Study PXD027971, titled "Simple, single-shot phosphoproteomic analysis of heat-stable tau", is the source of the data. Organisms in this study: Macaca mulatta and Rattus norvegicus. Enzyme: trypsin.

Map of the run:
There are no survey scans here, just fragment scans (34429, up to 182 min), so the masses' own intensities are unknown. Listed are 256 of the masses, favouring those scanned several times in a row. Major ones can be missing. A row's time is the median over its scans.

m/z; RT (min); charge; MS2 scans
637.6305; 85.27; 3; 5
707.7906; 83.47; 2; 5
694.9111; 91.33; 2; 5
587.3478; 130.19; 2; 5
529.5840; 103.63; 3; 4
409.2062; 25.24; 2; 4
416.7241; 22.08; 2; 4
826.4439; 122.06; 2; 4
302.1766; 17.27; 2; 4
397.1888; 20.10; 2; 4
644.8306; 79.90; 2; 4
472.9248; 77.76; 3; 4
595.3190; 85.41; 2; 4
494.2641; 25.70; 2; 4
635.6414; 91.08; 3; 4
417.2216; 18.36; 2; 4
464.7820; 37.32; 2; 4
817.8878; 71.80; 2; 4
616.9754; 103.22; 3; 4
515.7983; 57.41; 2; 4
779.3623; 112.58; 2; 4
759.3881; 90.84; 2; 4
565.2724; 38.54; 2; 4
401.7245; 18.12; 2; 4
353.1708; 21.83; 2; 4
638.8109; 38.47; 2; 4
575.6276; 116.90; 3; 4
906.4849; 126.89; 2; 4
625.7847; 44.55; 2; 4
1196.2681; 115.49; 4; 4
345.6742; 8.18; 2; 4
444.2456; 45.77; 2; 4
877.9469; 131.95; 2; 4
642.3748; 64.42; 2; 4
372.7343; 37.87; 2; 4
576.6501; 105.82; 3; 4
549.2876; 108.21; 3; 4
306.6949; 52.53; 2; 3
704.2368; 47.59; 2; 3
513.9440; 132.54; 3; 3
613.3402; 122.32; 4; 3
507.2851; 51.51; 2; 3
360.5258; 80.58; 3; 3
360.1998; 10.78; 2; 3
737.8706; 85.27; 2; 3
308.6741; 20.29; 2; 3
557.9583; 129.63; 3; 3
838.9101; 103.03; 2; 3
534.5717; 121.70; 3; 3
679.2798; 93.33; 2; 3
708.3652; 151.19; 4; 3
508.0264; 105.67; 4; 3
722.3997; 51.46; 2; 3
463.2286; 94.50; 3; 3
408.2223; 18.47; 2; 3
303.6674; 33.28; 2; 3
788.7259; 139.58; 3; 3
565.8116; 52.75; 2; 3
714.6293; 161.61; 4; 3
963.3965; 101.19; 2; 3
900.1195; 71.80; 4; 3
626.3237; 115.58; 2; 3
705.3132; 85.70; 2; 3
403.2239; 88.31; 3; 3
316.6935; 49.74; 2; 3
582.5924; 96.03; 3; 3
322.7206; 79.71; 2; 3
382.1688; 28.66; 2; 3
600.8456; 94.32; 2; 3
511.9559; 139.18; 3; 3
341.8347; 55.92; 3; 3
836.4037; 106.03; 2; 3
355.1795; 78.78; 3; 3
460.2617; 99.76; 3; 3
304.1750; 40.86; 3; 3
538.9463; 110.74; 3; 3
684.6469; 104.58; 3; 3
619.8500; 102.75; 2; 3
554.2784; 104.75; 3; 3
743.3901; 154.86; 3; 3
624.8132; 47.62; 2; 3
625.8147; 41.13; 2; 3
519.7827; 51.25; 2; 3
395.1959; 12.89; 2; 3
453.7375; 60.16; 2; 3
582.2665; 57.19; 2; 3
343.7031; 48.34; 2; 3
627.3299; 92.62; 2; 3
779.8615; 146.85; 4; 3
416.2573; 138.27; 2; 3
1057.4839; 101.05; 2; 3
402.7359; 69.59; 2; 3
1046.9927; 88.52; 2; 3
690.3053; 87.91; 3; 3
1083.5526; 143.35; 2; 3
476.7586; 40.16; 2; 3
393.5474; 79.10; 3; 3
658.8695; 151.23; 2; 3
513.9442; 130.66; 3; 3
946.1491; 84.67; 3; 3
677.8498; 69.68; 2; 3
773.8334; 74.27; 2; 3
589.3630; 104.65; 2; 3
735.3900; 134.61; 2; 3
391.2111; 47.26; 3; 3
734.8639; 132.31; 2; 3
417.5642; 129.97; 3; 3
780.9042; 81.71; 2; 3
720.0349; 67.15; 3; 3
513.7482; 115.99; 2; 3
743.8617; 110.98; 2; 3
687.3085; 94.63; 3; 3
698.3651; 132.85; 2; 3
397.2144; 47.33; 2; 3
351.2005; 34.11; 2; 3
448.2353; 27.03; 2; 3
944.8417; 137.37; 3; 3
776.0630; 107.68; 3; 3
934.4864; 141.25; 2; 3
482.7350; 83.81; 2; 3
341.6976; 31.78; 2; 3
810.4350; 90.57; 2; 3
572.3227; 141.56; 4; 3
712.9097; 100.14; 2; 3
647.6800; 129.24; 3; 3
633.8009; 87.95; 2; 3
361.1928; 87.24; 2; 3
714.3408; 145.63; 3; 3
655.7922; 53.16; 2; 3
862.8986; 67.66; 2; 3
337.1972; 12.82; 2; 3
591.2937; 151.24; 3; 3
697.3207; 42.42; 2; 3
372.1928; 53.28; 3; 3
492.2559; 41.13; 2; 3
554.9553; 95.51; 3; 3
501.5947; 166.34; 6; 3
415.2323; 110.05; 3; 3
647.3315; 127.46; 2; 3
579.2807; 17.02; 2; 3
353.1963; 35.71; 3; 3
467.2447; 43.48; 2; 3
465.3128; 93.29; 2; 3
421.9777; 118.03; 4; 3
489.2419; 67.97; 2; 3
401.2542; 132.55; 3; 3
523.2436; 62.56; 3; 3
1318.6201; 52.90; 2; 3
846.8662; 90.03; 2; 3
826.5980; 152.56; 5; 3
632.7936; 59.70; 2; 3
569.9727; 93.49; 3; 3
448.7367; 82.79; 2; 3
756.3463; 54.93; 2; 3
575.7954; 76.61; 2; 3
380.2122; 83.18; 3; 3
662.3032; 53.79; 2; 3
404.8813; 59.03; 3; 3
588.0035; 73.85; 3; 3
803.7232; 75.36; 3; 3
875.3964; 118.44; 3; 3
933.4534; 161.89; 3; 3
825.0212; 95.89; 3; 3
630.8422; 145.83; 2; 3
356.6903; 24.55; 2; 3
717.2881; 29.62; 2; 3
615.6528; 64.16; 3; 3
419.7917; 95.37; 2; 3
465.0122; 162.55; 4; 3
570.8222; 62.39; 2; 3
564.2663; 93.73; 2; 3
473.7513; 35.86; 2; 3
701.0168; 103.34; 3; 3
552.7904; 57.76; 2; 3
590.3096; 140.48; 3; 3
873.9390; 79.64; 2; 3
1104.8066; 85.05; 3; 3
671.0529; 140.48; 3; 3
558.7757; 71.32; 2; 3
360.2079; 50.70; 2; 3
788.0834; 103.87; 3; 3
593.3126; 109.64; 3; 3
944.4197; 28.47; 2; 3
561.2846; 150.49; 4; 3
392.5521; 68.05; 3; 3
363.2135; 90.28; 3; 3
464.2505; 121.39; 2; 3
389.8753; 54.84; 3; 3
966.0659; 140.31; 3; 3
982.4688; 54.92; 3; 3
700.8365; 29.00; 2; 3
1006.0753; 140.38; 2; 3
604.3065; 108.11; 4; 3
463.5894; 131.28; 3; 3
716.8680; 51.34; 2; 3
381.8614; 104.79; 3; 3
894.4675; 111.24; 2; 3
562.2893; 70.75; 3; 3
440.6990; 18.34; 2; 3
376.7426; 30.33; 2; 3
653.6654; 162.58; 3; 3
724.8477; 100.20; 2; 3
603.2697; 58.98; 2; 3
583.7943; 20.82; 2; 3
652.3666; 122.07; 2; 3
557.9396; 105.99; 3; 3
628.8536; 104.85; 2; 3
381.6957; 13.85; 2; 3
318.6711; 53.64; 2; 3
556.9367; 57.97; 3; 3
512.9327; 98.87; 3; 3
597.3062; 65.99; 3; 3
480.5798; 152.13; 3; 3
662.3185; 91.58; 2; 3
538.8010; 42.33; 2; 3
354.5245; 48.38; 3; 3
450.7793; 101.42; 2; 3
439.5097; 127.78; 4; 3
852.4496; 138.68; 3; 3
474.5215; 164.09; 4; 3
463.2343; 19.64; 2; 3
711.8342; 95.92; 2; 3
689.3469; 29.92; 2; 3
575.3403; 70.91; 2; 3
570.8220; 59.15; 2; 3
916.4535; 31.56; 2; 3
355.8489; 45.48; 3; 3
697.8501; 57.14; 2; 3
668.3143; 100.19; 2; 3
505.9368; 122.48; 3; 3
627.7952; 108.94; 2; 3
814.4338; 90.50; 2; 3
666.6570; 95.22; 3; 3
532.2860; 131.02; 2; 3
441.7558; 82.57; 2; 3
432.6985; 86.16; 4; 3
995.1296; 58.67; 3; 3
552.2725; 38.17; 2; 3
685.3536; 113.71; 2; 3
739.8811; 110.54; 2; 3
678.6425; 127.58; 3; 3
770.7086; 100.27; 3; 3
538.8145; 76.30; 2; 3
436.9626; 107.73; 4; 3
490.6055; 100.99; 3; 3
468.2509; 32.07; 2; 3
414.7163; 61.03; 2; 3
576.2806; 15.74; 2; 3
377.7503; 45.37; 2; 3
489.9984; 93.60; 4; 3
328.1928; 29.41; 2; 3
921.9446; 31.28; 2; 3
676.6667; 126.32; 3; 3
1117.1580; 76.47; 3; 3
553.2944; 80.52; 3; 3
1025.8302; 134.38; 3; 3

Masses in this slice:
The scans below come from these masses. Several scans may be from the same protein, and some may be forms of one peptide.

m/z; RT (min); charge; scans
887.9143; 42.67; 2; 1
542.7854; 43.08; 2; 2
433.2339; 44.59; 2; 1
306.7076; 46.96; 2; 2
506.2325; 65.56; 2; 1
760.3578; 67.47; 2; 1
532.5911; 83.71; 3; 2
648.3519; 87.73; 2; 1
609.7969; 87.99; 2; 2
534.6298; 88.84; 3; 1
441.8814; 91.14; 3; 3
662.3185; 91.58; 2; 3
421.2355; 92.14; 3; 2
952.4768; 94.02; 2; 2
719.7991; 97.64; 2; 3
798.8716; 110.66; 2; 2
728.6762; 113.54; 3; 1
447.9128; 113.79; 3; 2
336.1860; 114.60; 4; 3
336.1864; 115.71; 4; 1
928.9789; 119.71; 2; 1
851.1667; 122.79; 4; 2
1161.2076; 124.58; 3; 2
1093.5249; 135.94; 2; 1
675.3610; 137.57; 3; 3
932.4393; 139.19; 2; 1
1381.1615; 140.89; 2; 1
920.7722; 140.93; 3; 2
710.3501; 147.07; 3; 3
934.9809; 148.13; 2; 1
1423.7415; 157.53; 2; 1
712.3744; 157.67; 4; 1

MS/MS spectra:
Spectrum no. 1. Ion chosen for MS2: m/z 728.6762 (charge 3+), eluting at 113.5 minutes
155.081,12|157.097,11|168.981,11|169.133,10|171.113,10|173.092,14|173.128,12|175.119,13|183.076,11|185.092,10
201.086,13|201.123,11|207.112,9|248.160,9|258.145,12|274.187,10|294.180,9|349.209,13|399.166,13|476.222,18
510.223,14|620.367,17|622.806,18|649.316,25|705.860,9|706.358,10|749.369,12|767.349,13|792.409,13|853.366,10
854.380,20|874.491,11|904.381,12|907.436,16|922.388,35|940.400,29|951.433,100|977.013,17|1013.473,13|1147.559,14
Assignment: EAEAHSDLSPPVPSFNCEVR
Certainty: strong, 90%
Explained peaks:
155.081,12 = none|157.097,11 = int. SP-28|168.981,11 = none|169.133,10 = none|171.113,10 = none|173.092,14 = a2|173.128,12 = int. LS-28|175.119,13 = y1|183.076,11 = b2-18|185.092,10 = int. SP
201.086,13 = b2|201.123,11 = int. LS|207.112,9 = none|248.160,9 = none|258.145,12 = none|274.187,10 = y2|294.180,9 = int. PPV|349.209,13 = none|399.166,13 = none|476.222,18 = y8^2
510.223,14 = b10-18^2|620.367,17 = none|622.806,18 = y11^2|649.316,25 = none|705.860,9 = none|706.358,10 = none|749.369,12 = none|767.349,13 = y6|792.409,13 = none|853.366,10 = b8
854.380,20 = y7|874.491,11 = none|904.381,12 = none|907.436,16 = none|922.388,35 = b9-18|940.400,29 = b9|951.433,100 = y8|977.013,17 = none|1013.473,13 = none|1147.559,14 = y10

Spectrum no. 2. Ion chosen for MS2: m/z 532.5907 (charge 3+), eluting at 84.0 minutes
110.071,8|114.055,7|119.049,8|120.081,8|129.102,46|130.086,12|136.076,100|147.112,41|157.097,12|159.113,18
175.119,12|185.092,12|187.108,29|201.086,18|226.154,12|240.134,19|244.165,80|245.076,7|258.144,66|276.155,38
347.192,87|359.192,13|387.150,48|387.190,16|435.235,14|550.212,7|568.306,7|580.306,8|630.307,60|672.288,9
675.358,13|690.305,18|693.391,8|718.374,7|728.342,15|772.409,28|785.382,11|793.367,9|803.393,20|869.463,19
Assignment: SPPSYSALYPSSDPK
Certainty: very strong, 99%
Explained peaks:
110.071,8 = none|114.055,7 = none|119.049,8 = none|120.081,8 = none|129.102,46 = y1-18|130.086,12 = y1-17|136.076,100 = imm. Y|147.112,41 = y1|157.097,12 = a2|159.113,18 = none
175.119,12 = none|185.092,12 = b2|187.108,29 = none|201.086,18 = none|226.154,12 = y2-18|240.134,19 = none|244.165,80 = y2|245.076,7 = none|258.144,66 = none|276.155,38 = none
347.192,87 = none|359.192,13 = y3|387.150,48 = int. PSSD|387.190,16 = none|435.235,14 = none|550.212,7 = none|568.306,7 = none|580.306,8 = none|630.307,60 = y6|672.288,9 = none
675.358,13 = none|690.305,18 = b7|693.391,8 = none|718.374,7 = none|728.342,15 = none|772.409,28 = none|785.382,11 = b8-18|793.367,9 = y7|803.393,20 = b8|869.463,19 = none

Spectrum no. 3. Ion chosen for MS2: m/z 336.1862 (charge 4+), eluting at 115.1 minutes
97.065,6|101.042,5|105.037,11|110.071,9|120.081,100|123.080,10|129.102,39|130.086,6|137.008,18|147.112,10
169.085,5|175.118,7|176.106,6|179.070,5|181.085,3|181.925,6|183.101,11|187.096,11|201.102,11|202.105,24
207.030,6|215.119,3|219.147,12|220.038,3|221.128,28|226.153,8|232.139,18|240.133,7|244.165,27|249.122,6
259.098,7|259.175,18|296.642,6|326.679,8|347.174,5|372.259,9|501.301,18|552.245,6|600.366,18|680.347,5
Assignment: KSMFTFVEKPK
Certainty: very strong, 99%
Explained peaks:
97.065,6 = none|101.042,5 = none|105.037,11 = none|110.071,9 = none|120.081,100 = imm. F|123.080,10 = none|129.102,39 = y1-18|130.086,6 = y1-17|137.008,18 = none|147.112,10 = y1
169.085,5 = none|175.118,7 = none|176.106,6 = none|179.070,5 = none|181.085,3 = none|181.925,6 = none|183.101,11 = none|187.096,11 = none|201.102,11 = none|202.105,24 = none
207.030,6 = none|215.119,3 = none|219.147,12 = none|220.038,3 = none|221.128,28 = none|226.153,8 = y2-18|232.139,18 = none|240.133,7 = none|244.165,27 = y2|249.122,6 = none
259.098,7 = none|259.175,18 = none|296.642,6 = none|326.679,8 = none|347.174,5 = b3|372.259,9 = y3|501.301,18 = y4|552.245,6 = none|600.366,18 = y5|680.347,5 = none

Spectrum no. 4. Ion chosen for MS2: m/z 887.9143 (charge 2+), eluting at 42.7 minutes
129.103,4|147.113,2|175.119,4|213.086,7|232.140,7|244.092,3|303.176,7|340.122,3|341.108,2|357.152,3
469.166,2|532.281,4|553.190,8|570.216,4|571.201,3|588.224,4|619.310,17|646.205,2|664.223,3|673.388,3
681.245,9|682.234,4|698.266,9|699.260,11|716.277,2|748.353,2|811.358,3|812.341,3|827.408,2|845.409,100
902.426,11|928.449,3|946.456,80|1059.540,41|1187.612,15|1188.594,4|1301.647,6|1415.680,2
Assignment: ETENNQITPESGATAGR
Certainty: very strong, 99%
Explained peaks:
129.103,4 = none|147.113,2 = none|175.119,4 = y1|213.086,7 = b2-18|232.140,7 = y2|244.092,3 = int. EN|303.176,7 = y3|340.122,3 = none|341.108,2 = none|357.152,3 = int. NNQ
469.166,2 = none|532.281,4 = y6|553.190,8 = none|570.216,4 = b5-18|571.201,3 = b5-17|588.224,4 = b5|619.310,17 = y7|646.205,2 = none|664.223,3 = none|673.388,3 = none
681.245,9 = none|682.234,4 = none|698.266,9 = b6-18|699.260,11 = b6-17|716.277,2 = b6|748.353,2 = y8|811.358,3 = b7-18|812.341,3 = b7-17|827.408,2 = y9-18|845.409,100 = y9
902.426,11 = none|928.449,3 = y10-18|946.456,80 = y10|1059.540,41 = y11|1187.612,15 = y12|1188.594,4 = none|1301.647,6 = y13|1415.680,2 = y14

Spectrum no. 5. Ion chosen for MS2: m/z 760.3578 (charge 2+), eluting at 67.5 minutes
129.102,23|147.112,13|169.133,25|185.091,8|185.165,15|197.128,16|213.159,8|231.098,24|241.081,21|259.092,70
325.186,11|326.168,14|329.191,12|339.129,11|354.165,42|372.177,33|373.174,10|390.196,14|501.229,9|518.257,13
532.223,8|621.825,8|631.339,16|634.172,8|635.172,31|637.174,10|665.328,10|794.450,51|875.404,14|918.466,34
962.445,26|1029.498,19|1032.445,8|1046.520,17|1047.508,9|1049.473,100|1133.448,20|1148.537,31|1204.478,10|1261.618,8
Assignment: EELVSSDELQQDK
Certainty: very strong, 99%
Explained peaks:
129.102,23 = y1-18|147.112,13 = y1|169.133,25 = none|185.091,8 = none|185.165,15 = int. LV-28|197.128,16 = none|213.159,8 = int. LV|231.098,24 = a2|241.081,21 = b2-18|259.092,70 = b2
325.186,11 = none|326.168,14 = none|329.191,12 = none|339.129,11 = none|354.165,42 = b3-18|372.177,33 = b3|373.174,10 = y3-17|390.196,14 = y3|501.229,9 = y4-17|518.257,13 = y4
532.223,8 = none|621.825,8 = none|631.339,16 = y5|634.172,8 = none|635.172,31 = none|637.174,10 = none|665.328,10 = none|794.450,51 = none|875.404,14 = y7|918.466,34 = none
962.445,26 = y8|1029.498,19 = none|1032.445,8 = y9-17|1046.520,17 = none|1047.508,9 = none|1049.473,100 = y9|1133.448,20 = none|1148.537,31 = y10|1204.478,10 = none|1261.618,8 = y11

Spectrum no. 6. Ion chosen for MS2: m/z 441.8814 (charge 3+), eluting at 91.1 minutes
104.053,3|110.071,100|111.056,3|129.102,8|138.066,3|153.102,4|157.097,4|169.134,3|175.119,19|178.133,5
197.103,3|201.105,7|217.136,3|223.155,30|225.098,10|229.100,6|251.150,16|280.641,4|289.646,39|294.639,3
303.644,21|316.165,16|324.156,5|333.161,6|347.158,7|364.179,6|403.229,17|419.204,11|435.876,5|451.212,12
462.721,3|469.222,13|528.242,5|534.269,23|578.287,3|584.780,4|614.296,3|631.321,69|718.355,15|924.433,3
Assignment: HIMSHSPMVER
Certainty: very strong, 99%
Explained peaks:
104.053,3 = imm. M|110.071,100 = imm. H|111.056,3 = none|129.102,8 = none|138.066,3 = none|153.102,4 = none|157.097,4 = none|169.134,3 = none|175.119,19 = y1|178.133,5 = none
197.103,3 = int. SH-28|201.105,7 = int. PM-28|217.136,3 = none|223.155,30 = a2|225.098,10 = int. SH|229.100,6 = int. PM|251.150,16 = b2|280.641,4 = none|289.646,39 = none|294.639,3 = b5-18^2
303.644,21 = b5^2|316.165,16 = y5^2|324.156,5 = none|333.161,6 = none|347.158,7 = b6^2|364.179,6 = b3-18|403.229,17 = y3|419.204,11 = y7-18^2|435.876,5 = precursor-18^3|451.212,12 = b4-18
462.721,3 = y8-18^2|469.222,13 = b4|528.242,5 = y9-18^2|534.269,23 = y4|578.287,3 = none|584.780,4 = y10-18^2|614.296,3 = y5-17|631.321,69 = y5|718.355,15 = y6|924.433,3 = y8-18

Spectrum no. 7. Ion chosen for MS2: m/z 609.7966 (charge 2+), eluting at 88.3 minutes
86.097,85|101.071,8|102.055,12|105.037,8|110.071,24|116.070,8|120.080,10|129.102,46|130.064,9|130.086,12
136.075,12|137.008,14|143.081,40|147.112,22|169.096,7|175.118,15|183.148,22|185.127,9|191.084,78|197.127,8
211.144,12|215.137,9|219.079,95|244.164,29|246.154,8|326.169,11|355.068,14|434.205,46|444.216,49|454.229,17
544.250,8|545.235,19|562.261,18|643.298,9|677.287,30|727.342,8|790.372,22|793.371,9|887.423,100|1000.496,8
Assignment: SMLPLDQPSCK
Certainty: very strong, 99%
Explained peaks:
86.097,85 = imm. L/I|101.071,8 = imm. Q|102.055,12 = none|105.037,8 = none|110.071,24 = none|116.070,8 = none|120.080,10 = none|129.102,46 = y1-18|130.064,9 = none|130.086,12 = y1-17
136.075,12 = none|137.008,14 = none|143.081,40 = none|147.112,22 = y1|169.096,7 = none|175.118,15 = none|183.148,22 = int. LP-28|185.127,9 = none|191.084,78 = a2|197.127,8 = none
211.144,12 = int. LP|215.137,9 = none|219.079,95 = b2|244.164,29 = none|246.154,8 = none|326.169,11 = int. PLD|355.068,14 = none|434.205,46 = y4|444.216,49 = y8^2|454.229,17 = int. PLDQ
544.250,8 = y5-18|545.235,19 = y5-17|562.261,18 = y5|643.298,9 = none|677.287,30 = y6|727.342,8 = none|790.372,22 = y7|793.371,9 = none|887.423,100 = y8|1000.496,8 = none

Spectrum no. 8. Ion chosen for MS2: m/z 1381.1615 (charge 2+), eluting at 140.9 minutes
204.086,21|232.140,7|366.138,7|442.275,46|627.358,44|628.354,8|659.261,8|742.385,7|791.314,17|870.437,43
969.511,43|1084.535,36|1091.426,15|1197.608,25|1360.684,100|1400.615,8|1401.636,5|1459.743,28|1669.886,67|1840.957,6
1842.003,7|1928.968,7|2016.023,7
Assignment: GAGDPSSSSSSGNPLVYLDVGADGQPLGR picked at isotope +1
Certainty: strong, 90%
Explained peaks:
204.086,21 = none|232.140,7 = y2|366.138,7 = none|442.275,46 = y4|627.358,44 = y6|628.354,8 = none|659.261,8 = b8|742.385,7 = y7|791.314,17 = none|870.437,43 = y9
969.511,43 = y10|1084.535,36 = y11|1091.426,15 = b13|1197.608,25 = y12|1360.684,100 = y13|1400.615,8 = b16|1401.636,5 = none|1459.743,28 = y14|1669.886,67 = y16|1840.957,6 = y18
1842.003,7 = none|1928.968,7 = none|2016.023,7 = none

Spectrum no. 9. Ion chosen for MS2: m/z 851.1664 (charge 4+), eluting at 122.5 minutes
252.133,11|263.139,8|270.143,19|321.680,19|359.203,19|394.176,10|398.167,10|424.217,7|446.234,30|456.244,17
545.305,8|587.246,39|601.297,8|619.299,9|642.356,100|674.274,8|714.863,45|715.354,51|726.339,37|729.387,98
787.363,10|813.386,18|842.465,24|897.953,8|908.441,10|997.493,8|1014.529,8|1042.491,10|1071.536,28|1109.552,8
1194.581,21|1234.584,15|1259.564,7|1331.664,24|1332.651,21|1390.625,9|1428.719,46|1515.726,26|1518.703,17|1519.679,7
Assignment: SSPGLYTSPGQDSLQPTAVSPPYGGDISPVSPSR
Certainty: strong, 90%
Explained peaks:
252.133,11 = int. PTA-18|263.139,8 = none|270.143,19 = int. PTA|321.680,19 = y6^2|359.203,19 = y3|394.176,10 = none|398.167,10 = int. PGQD|424.217,7 = b5-18|446.234,30 = y4|456.244,17 = int. PTAVS
545.305,8 = y5|587.246,39 = int. PPYGGD|601.297,8 = none|619.299,9 = none|642.356,100 = y6|674.274,8 = none|714.863,45 = y14^2|715.354,51 = none|726.339,37 = none|729.387,98 = y7
787.363,10 = none|813.386,18 = none|842.465,24 = y8|897.953,8 = none|908.441,10 = none|997.493,8 = y10-17|1014.529,8 = y10|1042.491,10 = none|1071.536,28 = y11|1109.552,8 = none
1194.581,21 = none|1234.584,15 = y12|1259.564,7 = b13-18|1331.664,24 = y13|1332.651,21 = none|1390.625,9 = b14|1428.719,46 = y14|1515.726,26 = y15|1518.703,17 = b15|1519.679,7 = none

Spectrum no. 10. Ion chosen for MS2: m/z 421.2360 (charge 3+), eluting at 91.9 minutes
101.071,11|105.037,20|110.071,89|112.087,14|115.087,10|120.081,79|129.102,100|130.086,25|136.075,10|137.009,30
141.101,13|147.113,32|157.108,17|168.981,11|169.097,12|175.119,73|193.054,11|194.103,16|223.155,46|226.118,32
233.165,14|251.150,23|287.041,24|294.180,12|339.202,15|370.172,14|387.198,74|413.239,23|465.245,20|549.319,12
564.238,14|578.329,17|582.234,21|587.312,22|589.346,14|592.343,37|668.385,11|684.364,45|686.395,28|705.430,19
Assignment: APAPQLPSIPDR
Certainty: very strong, 99%
Explained peaks:
101.071,11 = imm. Q|105.037,20 = none|110.071,89 = none|112.087,14 = imm. R-17|115.087,10 = none|120.081,79 = none|129.102,100 = none|130.086,25 = none|136.075,10 = none|137.009,30 = none
141.101,13 = a2|147.113,32 = none|157.108,17 = y1-18|168.981,11 = none|169.097,12 = b2|175.119,73 = y1|193.054,11 = none|194.103,16 = y3^2|223.155,46 = none|226.118,32 = none
233.165,14 = none|251.150,23 = none|287.041,24 = none|294.180,12 = none|339.202,15 = int. PQL|370.172,14 = y3-17|387.198,74 = y3|413.239,23 = none|465.245,20 = b5|549.319,12 = none
564.238,14 = none|578.329,17 = b6|582.234,21 = none|587.312,22 = y5|589.346,14 = none|592.343,37 = none|668.385,11 = none|684.364,45 = y6|686.395,28 = none|705.430,19 = none

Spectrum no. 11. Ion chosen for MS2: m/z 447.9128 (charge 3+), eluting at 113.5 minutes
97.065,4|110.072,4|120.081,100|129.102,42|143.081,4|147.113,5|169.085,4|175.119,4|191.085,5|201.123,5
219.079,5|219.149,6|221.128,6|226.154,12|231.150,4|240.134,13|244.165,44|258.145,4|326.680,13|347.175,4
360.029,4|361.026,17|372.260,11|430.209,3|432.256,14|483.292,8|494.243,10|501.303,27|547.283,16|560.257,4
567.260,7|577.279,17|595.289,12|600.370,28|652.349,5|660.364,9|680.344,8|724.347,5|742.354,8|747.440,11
The same neutral mass as scan 3, in a different charge state, but 2 min earlier. The peaks in common include that scan's b3, y1, y2, y3, y4 and y5.
Assignment: KSMFTFVEKPK
Certainty: very strong, 99%
Explained peaks:
97.065,4 = none|110.072,4 = none|120.081,100 = imm. F|129.102,42 = y1-18|143.081,4 = none|147.113,5 = y1|169.085,4 = none|175.119,4 = none|191.085,5 = int. SM-28|201.123,5 = none
219.079,5 = int. SM|219.149,6 = none|221.128,6 = none|226.154,12 = y2-18|231.150,4 = none|240.134,13 = int. EK-18|244.165,44 = y2|258.145,4 = int. EK|326.680,13 = none|347.175,4 = b3
360.029,4 = none|361.026,17 = none|372.260,11 = y3|430.209,3 = none|432.256,14 = none|483.292,8 = y4-18|494.243,10 = b4|501.303,27 = y4|547.283,16 = none|560.257,4 = none
567.260,7 = none|577.279,17 = b5-18|595.289,12 = b5|600.370,28 = y5|652.349,5 = none|660.364,9 = none|680.344,8 = none|724.347,5 = b6-18|742.354,8 = b6|747.440,11 = y6

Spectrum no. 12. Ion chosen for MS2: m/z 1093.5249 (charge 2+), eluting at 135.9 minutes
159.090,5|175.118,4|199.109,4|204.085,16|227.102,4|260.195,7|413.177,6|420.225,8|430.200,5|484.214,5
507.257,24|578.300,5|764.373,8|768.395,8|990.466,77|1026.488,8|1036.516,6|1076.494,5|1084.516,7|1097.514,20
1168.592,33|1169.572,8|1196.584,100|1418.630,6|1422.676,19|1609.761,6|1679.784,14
Assignment: DRASPAAVEEAVPEWASC[Carbamidomethyl]LK
Certainty: strong, 90%
Explained peaks:
159.090,5 = imm. W|175.118,4 = none|199.109,4 = none|204.085,16 = none|227.102,4 = int. PE|260.195,7 = y2|413.177,6 = b4-17|420.225,8 = y3|430.200,5 = b4|484.214,5 = int. PEWA
507.257,24 = y4|578.300,5 = none|764.373,8 = y6|768.395,8 = b8|990.466,77 = y8|1026.488,8 = b10|1036.516,6 = none|1076.494,5 = none|1084.516,7 = precursor-18^2|1097.514,20 = b11
1168.592,33 = a12|1169.572,8 = none|1196.584,100 = b12|1418.630,6 = none|1422.676,19 = b14|1609.761,6 = none|1679.784,14 = b16

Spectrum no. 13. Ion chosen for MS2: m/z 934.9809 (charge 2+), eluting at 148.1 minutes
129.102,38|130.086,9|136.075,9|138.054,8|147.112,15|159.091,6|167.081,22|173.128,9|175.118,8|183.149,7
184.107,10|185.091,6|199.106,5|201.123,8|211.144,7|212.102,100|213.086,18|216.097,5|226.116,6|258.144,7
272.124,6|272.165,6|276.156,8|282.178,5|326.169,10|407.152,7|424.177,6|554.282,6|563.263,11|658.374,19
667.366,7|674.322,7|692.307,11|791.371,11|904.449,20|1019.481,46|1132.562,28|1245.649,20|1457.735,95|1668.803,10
Assignment: VTPNPDLLDLVQ[Deamidated]TADEK
Certainty: very strong, 99%
Explained peaks:
129.102,38 = y1-18|130.086,9 = y1-17|136.075,9 = none|138.054,8 = none|147.112,15 = y1|159.091,6 = none|167.081,22 = none|173.128,9 = a2|175.118,8 = none|183.149,7 = none
184.107,10 = int. PN-28|185.091,6 = int. PD-28|199.106,5 = int. TP|201.123,8 = b2|211.144,7 = none|212.102,100 = int. PN|213.086,18 = int. PD|216.097,5 = none|226.116,6 = none|258.144,7 = y2-18
272.124,6 = none|272.165,6 = none|276.156,8 = y2|282.178,5 = none|326.169,10 = int. PDL|407.152,7 = none|424.177,6 = int. PNPD|554.282,6 = int. PDLLD|563.263,11 = y5|658.374,19 = none
667.366,7 = int. PDLLDL|674.322,7 = none|692.307,11 = y6|791.371,11 = y7|904.449,20 = y8|1019.481,46 = y9|1132.562,28 = y10|1245.649,20 = y11|1457.735,95 = y13|1668.803,10 = y15

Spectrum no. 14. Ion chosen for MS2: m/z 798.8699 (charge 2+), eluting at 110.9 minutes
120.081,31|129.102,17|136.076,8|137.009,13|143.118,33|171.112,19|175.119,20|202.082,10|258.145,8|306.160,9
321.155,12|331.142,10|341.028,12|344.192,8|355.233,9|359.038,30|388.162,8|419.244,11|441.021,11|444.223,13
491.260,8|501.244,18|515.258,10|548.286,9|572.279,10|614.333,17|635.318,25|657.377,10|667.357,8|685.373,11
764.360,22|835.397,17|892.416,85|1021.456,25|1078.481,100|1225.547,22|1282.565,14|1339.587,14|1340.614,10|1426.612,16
Assignment: GLSGGFGEGAESELMR
Certainty: very strong, 99%
Explained peaks:
120.081,31 = imm. F|129.102,17 = none|136.076,8 = none|137.009,13 = none|143.118,33 = a2|171.112,19 = b2|175.119,20 = y1|202.082,10 = int. SGG|258.145,8 = b3|306.160,9 = y2
321.155,12 = none|331.142,10 = none|341.028,12 = none|344.192,8 = none|355.233,9 = none|359.038,30 = none|388.162,8 = none|419.244,11 = y3|441.021,11 = none|444.223,13 = none
491.260,8 = none|501.244,18 = b6-18|515.258,10 = none|548.286,9 = y4|572.279,10 = none|614.333,17 = none|635.318,25 = y5|657.377,10 = none|667.357,8 = none|685.373,11 = none
764.360,22 = y6|835.397,17 = y7|892.416,85 = y8|1021.456,25 = y9|1078.481,100 = y10|1225.547,22 = y11|1282.565,14 = y12|1339.587,14 = y13|1340.614,10 = none|1426.612,16 = y14

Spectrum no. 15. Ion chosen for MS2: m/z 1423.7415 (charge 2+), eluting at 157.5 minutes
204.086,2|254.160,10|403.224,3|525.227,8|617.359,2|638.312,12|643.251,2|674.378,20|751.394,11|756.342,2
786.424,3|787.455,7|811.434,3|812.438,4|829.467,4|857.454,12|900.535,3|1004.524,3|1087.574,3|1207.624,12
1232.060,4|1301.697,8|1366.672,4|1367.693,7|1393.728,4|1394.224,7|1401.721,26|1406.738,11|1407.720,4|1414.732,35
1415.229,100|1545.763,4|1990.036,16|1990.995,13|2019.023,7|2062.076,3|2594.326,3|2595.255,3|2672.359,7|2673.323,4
Assignment: RPLGNFTAPPTYTETLSTAPLASWVR
Certainty: strong, 90%
Explained peaks:
204.086,2 = none|254.160,10 = b2|403.224,3 = none|525.227,8 = none|617.359,2 = none|638.312,12 = none|643.251,2 = none|674.378,20 = none|751.394,11 = none|756.342,2 = none
786.424,3 = b7|787.455,7 = none|811.434,3 = y7-17|812.438,4 = none|829.467,4 = a8|857.454,12 = b8|900.535,3 = none|1004.524,3 = none|1087.574,3 = y10|1207.624,12 = none
1232.060,4 = none|1301.697,8 = y12|1366.672,4 = none|1367.693,7 = none|1393.728,4 = none|1394.224,7 = none|1401.721,26 = none|1406.738,11 = none|1407.720,4 = none|1414.732,35 = precursor-18^2
1415.229,100 = precursor-17^2|1545.763,4 = b14|1990.036,16 = y18|1990.995,13 = none|2019.023,7 = b19|2062.076,3 = none|2594.326,3 = none|2595.255,3 = none|2672.359,7 = b25|2673.323,4 = y25-17

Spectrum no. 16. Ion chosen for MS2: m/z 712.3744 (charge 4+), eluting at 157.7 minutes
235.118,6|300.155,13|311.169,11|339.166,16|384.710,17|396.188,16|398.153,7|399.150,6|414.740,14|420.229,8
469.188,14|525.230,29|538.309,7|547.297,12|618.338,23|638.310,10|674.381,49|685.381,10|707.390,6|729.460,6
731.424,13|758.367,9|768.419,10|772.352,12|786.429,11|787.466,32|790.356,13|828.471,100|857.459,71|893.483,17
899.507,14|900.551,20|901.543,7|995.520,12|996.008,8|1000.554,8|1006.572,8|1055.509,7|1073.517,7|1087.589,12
The same neutral mass as scan 15, at another charge and at about the same time. Recurring here: that scan's b7, b8 and y10.
Assignment: RPLGNFTAPPTYTETLSTAPLASWVR
Certainty: strong, 90%
Explained peaks:
235.118,6 = none|300.155,13 = none|311.169,11 = none|339.166,16 = none|384.710,17 = b7-18^2|396.188,16 = none|398.153,7 = none|399.150,6 = none|414.740,14 = y7^2|420.229,8 = b8-18^2
469.188,14 = none|525.230,29 = none|538.309,7 = b5|547.297,12 = y4|618.338,23 = y5|638.310,10 = none|674.381,49 = none|685.381,10 = b6|707.390,6 = none|729.460,6 = none
731.424,13 = y6|758.367,9 = none|768.419,10 = b7-18|772.352,12 = none|786.429,11 = b7|787.466,32 = none|790.356,13 = none|828.471,100 = y7|857.459,71 = b8|893.483,17 = none
899.507,14 = y8|900.551,20 = none|901.543,7 = none|995.520,12 = y18^2|996.008,8 = none|1000.554,8 = y9|1006.572,8 = none|1055.509,7 = none|1073.517,7 = none|1087.589,12 = y10

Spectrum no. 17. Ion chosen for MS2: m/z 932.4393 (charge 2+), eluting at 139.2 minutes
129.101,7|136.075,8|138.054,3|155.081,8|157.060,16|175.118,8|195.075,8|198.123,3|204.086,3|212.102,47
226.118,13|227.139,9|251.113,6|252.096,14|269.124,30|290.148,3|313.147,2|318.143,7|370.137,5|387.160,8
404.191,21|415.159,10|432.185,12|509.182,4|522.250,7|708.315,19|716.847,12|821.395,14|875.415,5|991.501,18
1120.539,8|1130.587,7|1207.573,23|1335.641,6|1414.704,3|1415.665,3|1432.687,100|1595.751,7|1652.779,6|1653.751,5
Assignment: NPGYPQSEGLLGECMIR
Certainty: very strong, 99%
Explained peaks:
129.101,7 = none|136.075,8 = imm. Y|138.054,3 = none|155.081,8 = int. PG|157.060,16 = none|175.118,8 = y1|195.075,8 = b2-17|198.123,3 = int. PQ-28|204.086,3 = none|212.102,47 = b2
226.118,13 = int. PQ|227.139,9 = none|251.113,6 = b3-18|252.096,14 = b3-17|269.124,30 = b3|290.148,3 = none|313.147,2 = int. PQS|318.143,7 = int. PGY|370.137,5 = none|387.160,8 = none
404.191,21 = a4|415.159,10 = b4-17|432.185,12 = b4|509.182,4 = none|522.250,7 = y4|708.315,19 = y6|716.847,12 = y13^2|821.395,14 = y7|875.415,5 = y16^2|991.501,18 = y9
1120.539,8 = y10|1130.587,7 = none|1207.573,23 = y11|1335.641,6 = y12|1414.704,3 = none|1415.665,3 = y13-17|1432.687,100 = y13|1595.751,7 = y14|1652.779,6 = y15|1653.751,5 = none

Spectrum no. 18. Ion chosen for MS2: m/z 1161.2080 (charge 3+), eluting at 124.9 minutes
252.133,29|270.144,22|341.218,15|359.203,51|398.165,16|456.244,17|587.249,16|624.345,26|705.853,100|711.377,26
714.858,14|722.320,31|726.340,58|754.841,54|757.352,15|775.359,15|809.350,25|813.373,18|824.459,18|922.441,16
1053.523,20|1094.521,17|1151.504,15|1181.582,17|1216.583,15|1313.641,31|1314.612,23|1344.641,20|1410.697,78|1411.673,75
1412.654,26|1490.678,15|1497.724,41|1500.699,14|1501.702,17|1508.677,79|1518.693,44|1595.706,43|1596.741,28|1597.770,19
Compared with scan 9, this peptide measures about 79.97 Da heavier. Recurring here: that scan's b15 and y3. Shifted by that mass: that scan's y6 to 722.320, y7 to 809.350, y8 to 922.441, y11 to 1151.504, y14 to 1508.677.
Assignment: SSPGLYTSPGQDSLQPTAVSPPYGGDISPVS[Phospho]PSR
Certainty: strong, 90%
Explained peaks:
252.133,29 = int. PTA-18|270.144,22 = int. PTA|341.218,15 = none|359.203,51 = y3|398.165,16 = int. PGQD|456.244,17 = int. PTAVS|587.249,16 = none|624.345,26 = y6-98|705.853,100 = y14-98^2|711.377,26 = y7-98
714.858,14 = none|722.320,31 = y6|726.340,58 = none|754.841,54 = y14^2|757.352,15 = none|775.359,15 = b8-18|809.350,25 = y7|813.373,18 = none|824.459,18 = y8-98|922.441,16 = y8
1053.523,20 = y11-98|1094.521,17 = y21-17^2|1151.504,15 = y11|1181.582,17 = none|1216.583,15 = y12-98|1313.641,31 = y13-98|1314.612,23 = none|1344.641,20 = none|1410.697,78 = y14-98|1411.673,75 = none
1412.654,26 = none|1490.678,15 = y14-18|1497.724,41 = y15-98|1500.699,14 = b15-18|1501.702,17 = b15-18 iso1|1508.677,79 = y14|1518.693,44 = b15|1595.706,43 = y15|1596.741,28 = y31-18^2|1597.770,19 = none

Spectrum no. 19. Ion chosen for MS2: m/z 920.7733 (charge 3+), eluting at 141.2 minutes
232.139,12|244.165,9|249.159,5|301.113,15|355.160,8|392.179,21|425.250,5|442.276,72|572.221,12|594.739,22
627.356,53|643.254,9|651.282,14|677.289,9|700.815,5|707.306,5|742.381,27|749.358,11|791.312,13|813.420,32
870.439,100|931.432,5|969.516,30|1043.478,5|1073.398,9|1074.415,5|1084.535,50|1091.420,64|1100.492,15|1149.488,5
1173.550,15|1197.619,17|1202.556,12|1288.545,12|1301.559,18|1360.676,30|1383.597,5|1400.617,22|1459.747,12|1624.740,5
Assignment: GAGDPSSSSSSGNPLVYLDVGADGQPLGR
Certainty: very strong, 99%
Explained peaks:
232.139,12 = y2|244.165,9 = none|249.159,5 = none|301.113,15 = b4|355.160,8 = none|392.179,21 = int. YLD|425.250,5 = y4-17|442.276,72 = y4|572.221,12 = none|594.739,22 = none
627.356,53 = y6|643.254,9 = none|651.282,14 = none|677.289,9 = none|700.815,5 = none|707.306,5 = none|742.381,27 = y7|749.358,11 = none|791.312,13 = none|813.420,32 = y8
870.439,100 = y9|931.432,5 = none|969.516,30 = y10|1043.478,5 = none|1073.398,9 = none|1074.415,5 = none|1084.535,50 = y11|1091.420,64 = b13|1100.492,15 = none|1149.488,5 = none
1173.550,15 = y24-17^2|1197.619,17 = y12|1202.556,12 = none|1288.545,12 = none|1301.559,18 = b15|1360.676,30 = y13|1383.597,5 = b16-17|1400.617,22 = b16|1459.747,12 = y14|1624.740,5 = none

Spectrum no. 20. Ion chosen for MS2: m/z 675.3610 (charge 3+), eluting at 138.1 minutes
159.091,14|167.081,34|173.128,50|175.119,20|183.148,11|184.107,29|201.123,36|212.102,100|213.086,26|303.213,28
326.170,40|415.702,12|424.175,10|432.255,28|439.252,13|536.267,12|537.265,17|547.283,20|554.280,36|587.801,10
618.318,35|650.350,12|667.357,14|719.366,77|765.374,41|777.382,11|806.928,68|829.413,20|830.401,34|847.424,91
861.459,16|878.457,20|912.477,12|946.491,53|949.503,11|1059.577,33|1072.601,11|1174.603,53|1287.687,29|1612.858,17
Compared with scan 13, the neutral mass is about 155.11 Da heavier. The peaks in common include that scan's b2. Moved by the same mass: scan 13's y6 to 847.424 (y7 here), y7 to 946.491 (y8 here), y8 to 1059.577 (y9 here), y9 to 1174.603 (y10 here), y10 to 1287.687 (y11 here).
Assignment: VTPNPDLLDLVQTADEKR
Certainty: very strong, 99%
Explained peaks:
159.091,14 = none|167.081,34 = none|173.128,50 = a2|175.119,20 = y1|183.148,11 = none|184.107,29 = int. PN-28|201.123,36 = b2|212.102,100 = int. PN|213.086,26 = int. PD|303.213,28 = y2
326.170,40 = int. PDL|415.702,12 = y7-17^2|424.175,10 = none|432.255,28 = y3|439.252,13 = int. PDLL|536.267,12 = none|537.265,17 = int. PNPDL|547.283,20 = y4|554.280,36 = int. PDLLD|587.801,10 = y10^2
618.318,35 = y5|650.350,12 = int. PNPDLL|667.357,14 = none|719.366,77 = y6|765.374,41 = none|777.382,11 = none|806.928,68 = y14^2|829.413,20 = y7-18|830.401,34 = y7-17|847.424,91 = y7
861.459,16 = none|878.457,20 = none|912.477,12 = y16^2|946.491,53 = y8|949.503,11 = none|1059.577,33 = y9|1072.601,11 = none|1174.603,53 = y10|1287.687,29 = y11|1612.858,17 = y14

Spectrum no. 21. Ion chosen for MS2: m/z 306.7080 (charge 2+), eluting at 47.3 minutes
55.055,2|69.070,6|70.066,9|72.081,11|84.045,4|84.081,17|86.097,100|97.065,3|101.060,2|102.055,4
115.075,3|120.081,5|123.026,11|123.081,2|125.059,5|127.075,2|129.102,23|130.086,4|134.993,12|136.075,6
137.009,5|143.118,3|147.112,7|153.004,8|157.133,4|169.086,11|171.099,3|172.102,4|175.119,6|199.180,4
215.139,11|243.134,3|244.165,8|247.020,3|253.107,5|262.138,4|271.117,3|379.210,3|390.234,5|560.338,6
Assignment: none found

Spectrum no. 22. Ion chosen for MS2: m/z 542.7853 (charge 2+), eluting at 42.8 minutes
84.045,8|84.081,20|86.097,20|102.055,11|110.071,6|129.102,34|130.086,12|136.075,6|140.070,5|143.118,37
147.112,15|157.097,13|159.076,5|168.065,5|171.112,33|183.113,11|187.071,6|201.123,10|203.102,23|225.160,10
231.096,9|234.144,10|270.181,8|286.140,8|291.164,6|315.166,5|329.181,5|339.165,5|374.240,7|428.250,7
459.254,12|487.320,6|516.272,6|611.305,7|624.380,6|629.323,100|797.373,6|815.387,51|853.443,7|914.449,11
Assignment: no peptide assigned

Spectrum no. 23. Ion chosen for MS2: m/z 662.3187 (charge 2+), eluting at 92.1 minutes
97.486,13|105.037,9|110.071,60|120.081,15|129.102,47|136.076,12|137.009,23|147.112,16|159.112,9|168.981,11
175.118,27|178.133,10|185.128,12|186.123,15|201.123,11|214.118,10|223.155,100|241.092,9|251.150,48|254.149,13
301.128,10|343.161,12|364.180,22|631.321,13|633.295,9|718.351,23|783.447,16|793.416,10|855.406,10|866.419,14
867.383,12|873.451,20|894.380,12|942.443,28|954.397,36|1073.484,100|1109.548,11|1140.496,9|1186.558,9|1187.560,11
The same neutral mass as scan 6, in a different charge state. Recurring here: scan 6's b2, y1, y5 and y6.
Assignment: HIMSHSPMVER
Certainty: very strong, 99%
Explained peaks:
97.486,13 = none|105.037,9 = none|110.071,60 = imm. H|120.081,15 = none|129.102,47 = none|136.076,12 = none|137.009,23 = none|147.112,16 = none|159.112,9 = none|168.981,11 = none
175.118,27 = y1|178.133,10 = none|185.128,12 = none|186.123,15 = none|201.123,11 = none|214.118,10 = none|223.155,100 = a2|241.092,9 = none|251.150,48 = b2|254.149,13 = none
301.128,10 = none|343.161,12 = none|364.180,22 = b3-18|631.321,13 = y5|633.295,9 = none|718.351,23 = y6|783.447,16 = none|793.416,10 = none|855.406,10 = y7|866.419,14 = none
867.383,12 = none|873.451,20 = none|894.380,12 = none|942.443,28 = y8|954.397,36 = none|1073.484,100 = y9|1109.548,11 = none|1140.496,9 = none|1186.558,9 = y10|1187.560,11 = y10 iso1

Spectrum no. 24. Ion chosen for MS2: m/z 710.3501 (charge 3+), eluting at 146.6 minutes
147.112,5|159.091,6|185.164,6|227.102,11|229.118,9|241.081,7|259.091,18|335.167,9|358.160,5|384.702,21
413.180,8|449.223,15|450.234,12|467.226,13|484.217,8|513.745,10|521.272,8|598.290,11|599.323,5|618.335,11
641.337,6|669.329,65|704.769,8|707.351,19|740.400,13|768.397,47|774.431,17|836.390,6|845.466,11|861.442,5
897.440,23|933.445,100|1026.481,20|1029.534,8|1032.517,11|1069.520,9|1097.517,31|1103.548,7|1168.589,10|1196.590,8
Compared with scan 12, the neutral mass is about 57.01 Da lighter. Shared peaks include that scan's b8, b10, b11 and b12. Moved by the same mass: scan 12's y6 to 707.351, y8 to 933.445.
Assignment: DRASPAAVEEAVPEWASCLK
Certainty: very strong, 99%
Explained peaks:
147.112,5 = y1|159.091,6 = imm. W|185.164,6 = none|227.102,11 = int. PE|229.118,9 = int. VE|241.081,7 = int. EE-18|259.091,18 = int. EE|335.167,9 = b7^2|358.160,5 = int. VEE|384.702,21 = b8^2
413.180,8 = b4-17|449.223,15 = b9^2|450.234,12 = y4|467.226,13 = y8^2|484.217,8 = int. PEWA|513.745,10 = b10^2|521.272,8 = y5|598.290,11 = b6|599.323,5 = none|618.335,11 = none
641.337,6 = a7|669.329,65 = b7|704.769,8 = none|707.351,19 = y6|740.400,13 = a8|768.397,47 = b8|774.431,17 = none|836.390,6 = y7|845.466,11 = none|861.442,5 = none
897.440,23 = b9|933.445,100 = y8|1026.481,20 = b10|1029.534,8 = none|1032.517,11 = y9|1069.520,9 = a11|1097.517,31 = b11|1103.548,7 = y10|1168.589,10 = a12|1196.590,8 = b12

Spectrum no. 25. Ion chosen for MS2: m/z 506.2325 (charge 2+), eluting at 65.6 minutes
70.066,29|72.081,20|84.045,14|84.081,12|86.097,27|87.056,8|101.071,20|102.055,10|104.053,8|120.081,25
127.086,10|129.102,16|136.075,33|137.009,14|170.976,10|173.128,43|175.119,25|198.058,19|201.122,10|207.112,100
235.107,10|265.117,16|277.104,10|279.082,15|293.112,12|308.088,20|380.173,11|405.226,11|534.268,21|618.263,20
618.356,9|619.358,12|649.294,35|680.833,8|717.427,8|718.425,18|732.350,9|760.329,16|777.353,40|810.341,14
Assignment: SFQDEMVR
Certainty: very strong, 99%
Explained peaks:
70.066,29 = none|72.081,20 = imm. V|84.045,14 = imm. E-18|84.081,12 = none|86.097,27 = none|87.056,8 = none|101.071,20 = imm. Q|102.055,10 = imm. E|104.053,8 = imm. M|120.081,25 = imm. F
127.086,10 = none|129.102,16 = none|136.075,33 = none|137.009,14 = none|170.976,10 = none|173.128,43 = none|175.119,25 = y1|198.058,19 = none|201.122,10 = none|207.112,100 = a2
235.107,10 = b2|265.117,16 = none|277.104,10 = none|279.082,15 = none|293.112,12 = none|308.088,20 = none|380.173,11 = y6-18^2|405.226,11 = y3|534.268,21 = y4|618.263,20 = none
618.356,9 = none|619.358,12 = none|649.294,35 = y5|680.833,8 = none|717.427,8 = none|718.425,18 = none|732.350,9 = none|760.329,16 = y6-17|777.353,40 = y6|810.341,14 = none

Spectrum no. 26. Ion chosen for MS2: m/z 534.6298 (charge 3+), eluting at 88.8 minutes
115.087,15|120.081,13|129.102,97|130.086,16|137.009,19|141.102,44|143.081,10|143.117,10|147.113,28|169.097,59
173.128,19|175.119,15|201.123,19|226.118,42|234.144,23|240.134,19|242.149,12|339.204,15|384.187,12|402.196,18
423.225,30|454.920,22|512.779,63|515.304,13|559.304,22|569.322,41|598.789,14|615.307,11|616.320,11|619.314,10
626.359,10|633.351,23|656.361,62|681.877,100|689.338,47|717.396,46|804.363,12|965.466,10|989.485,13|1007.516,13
Assignment: APAPQLPSIPDRSPR
Certainty: very strong, 99%
Explained peaks:
115.087,15 = none|120.081,13 = none|129.102,97 = none|130.086,16 = none|137.009,19 = none|141.102,44 = a2|143.081,10 = none|143.117,10 = none|147.113,28 = none|169.097,59 = b2
173.128,19 = int. SI-28|175.119,15 = y1|201.123,19 = int. SI|226.118,42 = int. PQ|234.144,23 = none|240.134,19 = b3|242.149,12 = int. QL|339.204,15 = int. PQL|384.187,12 = none|402.196,18 = none
423.225,30 = none|454.920,22 = y12^3|512.779,63 = y9^2|515.304,13 = y4|559.304,22 = none|569.322,41 = y10^2|598.789,14 = none|615.307,11 = none|616.320,11 = none|619.314,10 = none
626.359,10 = none|633.351,23 = y11^2|656.361,62 = none|681.877,100 = y12^2|689.338,47 = none|717.396,46 = y13^2|804.363,12 = none|965.466,10 = none|989.485,13 = none|1007.516,13 = none

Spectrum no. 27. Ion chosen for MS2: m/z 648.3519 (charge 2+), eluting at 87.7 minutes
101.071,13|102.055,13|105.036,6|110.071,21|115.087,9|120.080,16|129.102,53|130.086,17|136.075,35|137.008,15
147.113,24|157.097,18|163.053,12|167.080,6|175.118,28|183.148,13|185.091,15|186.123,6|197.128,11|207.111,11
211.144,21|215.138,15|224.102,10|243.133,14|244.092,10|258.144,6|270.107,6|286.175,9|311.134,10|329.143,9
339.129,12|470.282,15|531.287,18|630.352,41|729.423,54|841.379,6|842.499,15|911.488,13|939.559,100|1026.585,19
Assignment: DGPSPLVVEQVR
Certainty: very strong, 99%
Explained peaks:
101.071,13 = imm. Q|102.055,13 = imm. E|105.036,6 = none|110.071,21 = none|115.087,9 = none|120.080,16 = none|129.102,53 = none|130.086,17 = none|136.075,35 = none|137.008,15 = none
147.113,24 = none|157.097,18 = int. PS-28|163.053,12 = none|167.080,6 = int. PS-18|175.118,28 = y1|183.148,13 = int. PL-28|185.091,15 = int. PS|186.123,6 = none|197.128,11 = none|207.111,11 = none
211.144,21 = int. PL|215.138,15 = none|224.102,10 = none|243.133,14 = none|244.092,10 = none|258.144,6 = none|270.107,6 = b3|286.175,9 = none|311.134,10 = none|329.143,9 = none
339.129,12 = b4-18|470.282,15 = y8^2|531.287,18 = y4|630.352,41 = y5|729.423,54 = y6|841.379,6 = none|842.499,15 = y7|911.488,13 = none|939.559,100 = y8|1026.585,19 = y9

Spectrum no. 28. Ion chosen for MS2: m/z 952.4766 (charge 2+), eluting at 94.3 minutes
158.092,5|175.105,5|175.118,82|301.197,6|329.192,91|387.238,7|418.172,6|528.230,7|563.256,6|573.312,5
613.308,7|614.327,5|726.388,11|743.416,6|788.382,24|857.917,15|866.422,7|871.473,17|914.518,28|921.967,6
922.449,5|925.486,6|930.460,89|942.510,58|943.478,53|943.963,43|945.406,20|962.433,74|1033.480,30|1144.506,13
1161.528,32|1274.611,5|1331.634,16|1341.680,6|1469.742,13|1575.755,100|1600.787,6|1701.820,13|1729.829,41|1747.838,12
Assignment: TARPFGIQAPGGTSQMER
Certainty: very strong, 99%
Explained peaks:
158.092,5 = y1-17|175.105,5 = none|175.118,82 = y1|301.197,6 = a3|329.192,91 = b3|387.238,7 = none|418.172,6 = y3-17|528.230,7 = none|563.256,6 = y4|573.312,5 = b5
613.308,7 = b6-17|614.327,5 = int. PFGIQA|726.388,11 = b7-17|743.416,6 = b7|788.382,24 = y15^2|857.917,15 = y16-17^2|866.422,7 = y16^2|871.473,17 = b8|914.518,28 = a9|921.967,6 = none
922.449,5 = none|925.486,6 = b9-17|930.460,89 = none|942.510,58 = b9|943.478,53 = none|943.963,43 = precursor-17^2|945.406,20 = y9-17|962.433,74 = y9|1033.480,30 = y10|1144.506,13 = y11-17
1161.528,32 = y11|1274.611,5 = y12|1331.634,16 = y13|1341.680,6 = b14|1469.742,13 = b15|1575.755,100 = y15|1600.787,6 = b16|1701.820,13 = none|1729.829,41 = b17|1747.838,12 = none

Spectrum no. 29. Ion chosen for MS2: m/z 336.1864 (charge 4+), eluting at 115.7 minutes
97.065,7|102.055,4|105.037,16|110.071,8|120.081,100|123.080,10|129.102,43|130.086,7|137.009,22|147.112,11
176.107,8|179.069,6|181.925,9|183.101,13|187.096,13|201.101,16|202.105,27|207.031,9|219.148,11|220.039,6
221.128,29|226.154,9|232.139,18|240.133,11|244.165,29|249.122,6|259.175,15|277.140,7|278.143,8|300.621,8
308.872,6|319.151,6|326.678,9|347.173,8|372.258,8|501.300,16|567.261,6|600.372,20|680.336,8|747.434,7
Same neutral mass as scan 11, in a different charge state, but 2 min later. Recurring here: that scan's b3, y1, y2, y3, y4, y5 and y6.
Assignment: KSMFTFVEKPK
Certainty: very strong, 99%
Explained peaks:
97.065,7 = none|102.055,4 = imm. E|105.037,16 = none|110.071,8 = none|120.081,100 = imm. F|123.080,10 = none|129.102,43 = y1-18|130.086,7 = y1-17|137.009,22 = none|147.112,11 = y1
176.107,8 = none|179.069,6 = none|181.925,9 = none|183.101,13 = none|187.096,13 = none|201.101,16 = none|202.105,27 = none|207.031,9 = none|219.148,11 = none|220.039,6 = none
221.128,29 = none|226.154,9 = y2-18|232.139,18 = none|240.133,11 = none|244.165,29 = y2|249.122,6 = none|259.175,15 = none|277.140,7 = none|278.143,8 = none|300.621,8 = none
308.872,6 = none|319.151,6 = none|326.678,9 = none|347.173,8 = b3|372.258,8 = y3|501.300,16 = y4|567.261,6 = none|600.372,20 = y5|680.336,8 = none|747.434,7 = y6

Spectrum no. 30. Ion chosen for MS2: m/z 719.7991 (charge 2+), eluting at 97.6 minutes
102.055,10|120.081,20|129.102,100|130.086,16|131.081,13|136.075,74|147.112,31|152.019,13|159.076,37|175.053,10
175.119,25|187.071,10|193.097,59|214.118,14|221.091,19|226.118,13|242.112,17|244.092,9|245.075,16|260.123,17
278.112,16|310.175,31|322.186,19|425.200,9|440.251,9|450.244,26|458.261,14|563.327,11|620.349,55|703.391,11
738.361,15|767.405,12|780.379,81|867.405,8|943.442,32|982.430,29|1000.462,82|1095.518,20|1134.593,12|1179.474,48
Assignment: none found
Several fragments fit a peptide of similar m/z: TDKLDEALEDYK/2 at m/z 720.35, with 147.112 (y1) | 310.175 (y2) | 425.200 (y3) | 458.261 (b4) | 867.405 (y7) | 982.430 (y8) | 1095.518 (y9)

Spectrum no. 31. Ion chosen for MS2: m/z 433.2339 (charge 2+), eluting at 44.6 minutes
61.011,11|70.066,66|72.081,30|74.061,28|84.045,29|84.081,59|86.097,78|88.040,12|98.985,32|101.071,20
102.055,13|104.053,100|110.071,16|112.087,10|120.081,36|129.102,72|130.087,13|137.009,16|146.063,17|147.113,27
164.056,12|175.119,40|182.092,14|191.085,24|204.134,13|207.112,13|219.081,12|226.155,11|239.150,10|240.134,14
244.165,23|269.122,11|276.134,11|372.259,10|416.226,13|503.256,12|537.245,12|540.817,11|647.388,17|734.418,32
Assignment: MSFQKPK
Certainty: very strong, 99%
Explained peaks:
61.011,11 = none|70.066,66 = imm. P|72.081,30 = none|74.061,28 = none|84.045,29 = imm. Q-17|84.081,59 = imm. K-17|86.097,78 = none|88.040,12 = none|98.985,32 = none|101.071,20 = imm. Q
102.055,13 = none|104.053,100 = imm. M|110.071,16 = none|112.087,10 = none|120.081,36 = imm. F|129.102,72 = y1-18|130.087,13 = y1-17|137.009,16 = none|146.063,17 = none|147.113,27 = y1
164.056,12 = none|175.119,40 = none|182.092,14 = none|191.085,24 = a2|204.134,13 = none|207.112,13 = none|219.081,12 = b2|226.155,11 = y2-18|239.150,10 = none|240.134,14 = none
244.165,23 = y2|269.122,11 = none|276.134,11 = none|372.259,10 = y3|416.226,13 = none|503.256,12 = none|537.245,12 = none|540.817,11 = none|647.388,17 = y5|734.418,32 = y6

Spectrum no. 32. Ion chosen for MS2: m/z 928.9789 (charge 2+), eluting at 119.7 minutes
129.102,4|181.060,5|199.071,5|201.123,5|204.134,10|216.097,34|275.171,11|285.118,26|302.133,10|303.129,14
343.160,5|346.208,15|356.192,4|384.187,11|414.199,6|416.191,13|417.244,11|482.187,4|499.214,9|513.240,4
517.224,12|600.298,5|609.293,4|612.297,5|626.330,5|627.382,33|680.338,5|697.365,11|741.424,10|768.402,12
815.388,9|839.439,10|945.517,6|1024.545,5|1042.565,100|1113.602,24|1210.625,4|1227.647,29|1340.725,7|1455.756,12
Assignment: SQSVDINAPGFNPLAAAGK
Certainty: very strong, 99%
Explained peaks:
129.102,4 = y1-18|181.060,5 = none|199.071,5 = b2-17|201.123,5 = none|204.134,10 = y2|216.097,34 = b2|275.171,11 = y3|285.118,26 = b3-18|302.133,10 = int. SVD|303.129,14 = b3
343.160,5 = int. DIN|346.208,15 = y4|356.192,4 = none|384.187,11 = b4-18|414.199,6 = int. DINA|416.191,13 = int. PGFN|417.244,11 = y5|482.187,4 = none|499.214,9 = b5-18|513.240,4 = none
517.224,12 = b5|600.298,5 = none|609.293,4 = none|612.297,5 = b6-18|626.330,5 = int. PGFNPL|627.382,33 = y7|680.338,5 = none|697.365,11 = none|741.424,10 = y8|768.402,12 = none
815.388,9 = b8|839.439,10 = none|945.517,6 = y10|1024.545,5 = none|1042.565,100 = y11|1113.602,24 = y12|1210.625,4 = y13-17|1227.647,29 = y13|1340.725,7 = y14|1455.756,12 = y15

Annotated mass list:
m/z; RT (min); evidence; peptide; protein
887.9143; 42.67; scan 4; ETENNQITPESGATAGR; PJA2
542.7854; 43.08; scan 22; unknown; -
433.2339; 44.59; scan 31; MSFQKPK; OXR1
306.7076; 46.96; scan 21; unknown; -
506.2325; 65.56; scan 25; SFQDEMVR; PJA2
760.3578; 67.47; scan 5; EELVSSDELQQDK; OXR1
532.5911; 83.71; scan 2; SPPSYSALYPSSDPK; Synaptopodin (G7MVM7)
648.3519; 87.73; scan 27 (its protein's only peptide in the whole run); DGPSPLVVEQVR; LRRC47 (rests on one peptide)
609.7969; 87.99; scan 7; SMLPLDQPSCK; Endophilin-A2 (G7NLX0)
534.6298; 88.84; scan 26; APAPQLPSIPDRSPR; Synaptopodin (G7MVM7)
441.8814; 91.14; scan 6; HIMSHSPMVER; Synaptopodin (G7MVM7)
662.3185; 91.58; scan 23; HIMSHSPMVER; Synaptopodin (G7MVM7)
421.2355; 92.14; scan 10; APAPQLPSIPDR; Synaptopodin (G7MVM7)
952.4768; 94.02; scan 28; TARPFGIQAPGGTSQMER; Synaptopodin (G7MVM7)
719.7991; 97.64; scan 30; unknown; -
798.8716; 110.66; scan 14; GLSGGFGEGAESELMR; PDYN
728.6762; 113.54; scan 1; EAEAHSDLSPPVPSFNCEVR; PJA2
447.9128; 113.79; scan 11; KSMFTFVEKPK; Synaptopodin (G7MVM7)
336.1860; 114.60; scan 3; KSMFTFVEKPK; Synaptopodin (G7MVM7)
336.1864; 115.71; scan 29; KSMFTFVEKPK; Synaptopodin (G7MVM7)
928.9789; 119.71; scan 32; SQSVDINAPGFNPLAAAGK; OXR1
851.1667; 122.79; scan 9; SSPGLYTSPGQDSLQPTAVSPPYGGDISPVSPSR; Synaptopodin (G7MVM7)
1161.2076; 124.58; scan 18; SSPGLYTSPGQDSLQPTAVSPPYGGDISPVS[Phospho]PSR; Synaptopodin (G7MVM7)
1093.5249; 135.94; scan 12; DRASPAAVEEAVPEWASC[Carbamidomethyl]LK; Synaptopodin (G7MVM7)
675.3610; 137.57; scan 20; VTPNPDLLDLVQTADEKR; Synaptopodin (G7MVM7)
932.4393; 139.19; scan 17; NPGYPQSEGLLGECMIR; Endophilin-A2 (G7NLX0)
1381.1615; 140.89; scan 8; GAGDPSSSSSSGNPLVYLDVGADGQPLGR picked at isotope +1; PPIF
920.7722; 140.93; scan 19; GAGDPSSSSSSGNPLVYLDVGADGQPLGR; PPIF
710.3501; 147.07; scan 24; DRASPAAVEEAVPEWASCLK; Synaptopodin (G7MVM7)
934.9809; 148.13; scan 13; VTPNPDLLDLVQ[Deamidated]TADEK; Synaptopodin (G7MVM7)
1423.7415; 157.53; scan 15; RPLGNFTAPPTYTETLSTAPLASWVR; Synaptopodin (G7MVM7)
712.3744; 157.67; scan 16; RPLGNFTAPPTYTETLSTAPLASWVR; Synaptopodin (G7MVM7)

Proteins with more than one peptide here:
- Scans 1, 4 and 25: 3 peptides of RING-type E3 ubiquitin transferase (PJA2, F7CCX5). These scans cover residues 199-218, 250-257 and 379-395 of its 699 residues.
- Scans 2, 3, 6, 9, 10, 11, 12, 13, 15, 16, 18, 20, 23, 24, 26, 28 and 29: 11 peptides of Synaptopodin (EGK_17028, G7MVM7). These scans cover residues 483-500, 513-527, 531-541, 554-594, 622-650, 682-701 and 863-896 of its 929 residues.
- Scans 5, 31 and 32: 3 peptides of Oxidation resistance protein 1 (OXR1, A0A5F7ZXG1). These scans cover residues 14-32, 90-96 and 350-362 of its 874 residues.
- Scans 7 and 17: 2 peptides of Endophilin-A2 (EGK_09938, G7NLX0). These scans cover residues 83-99 and 302-312 of its 368 residues.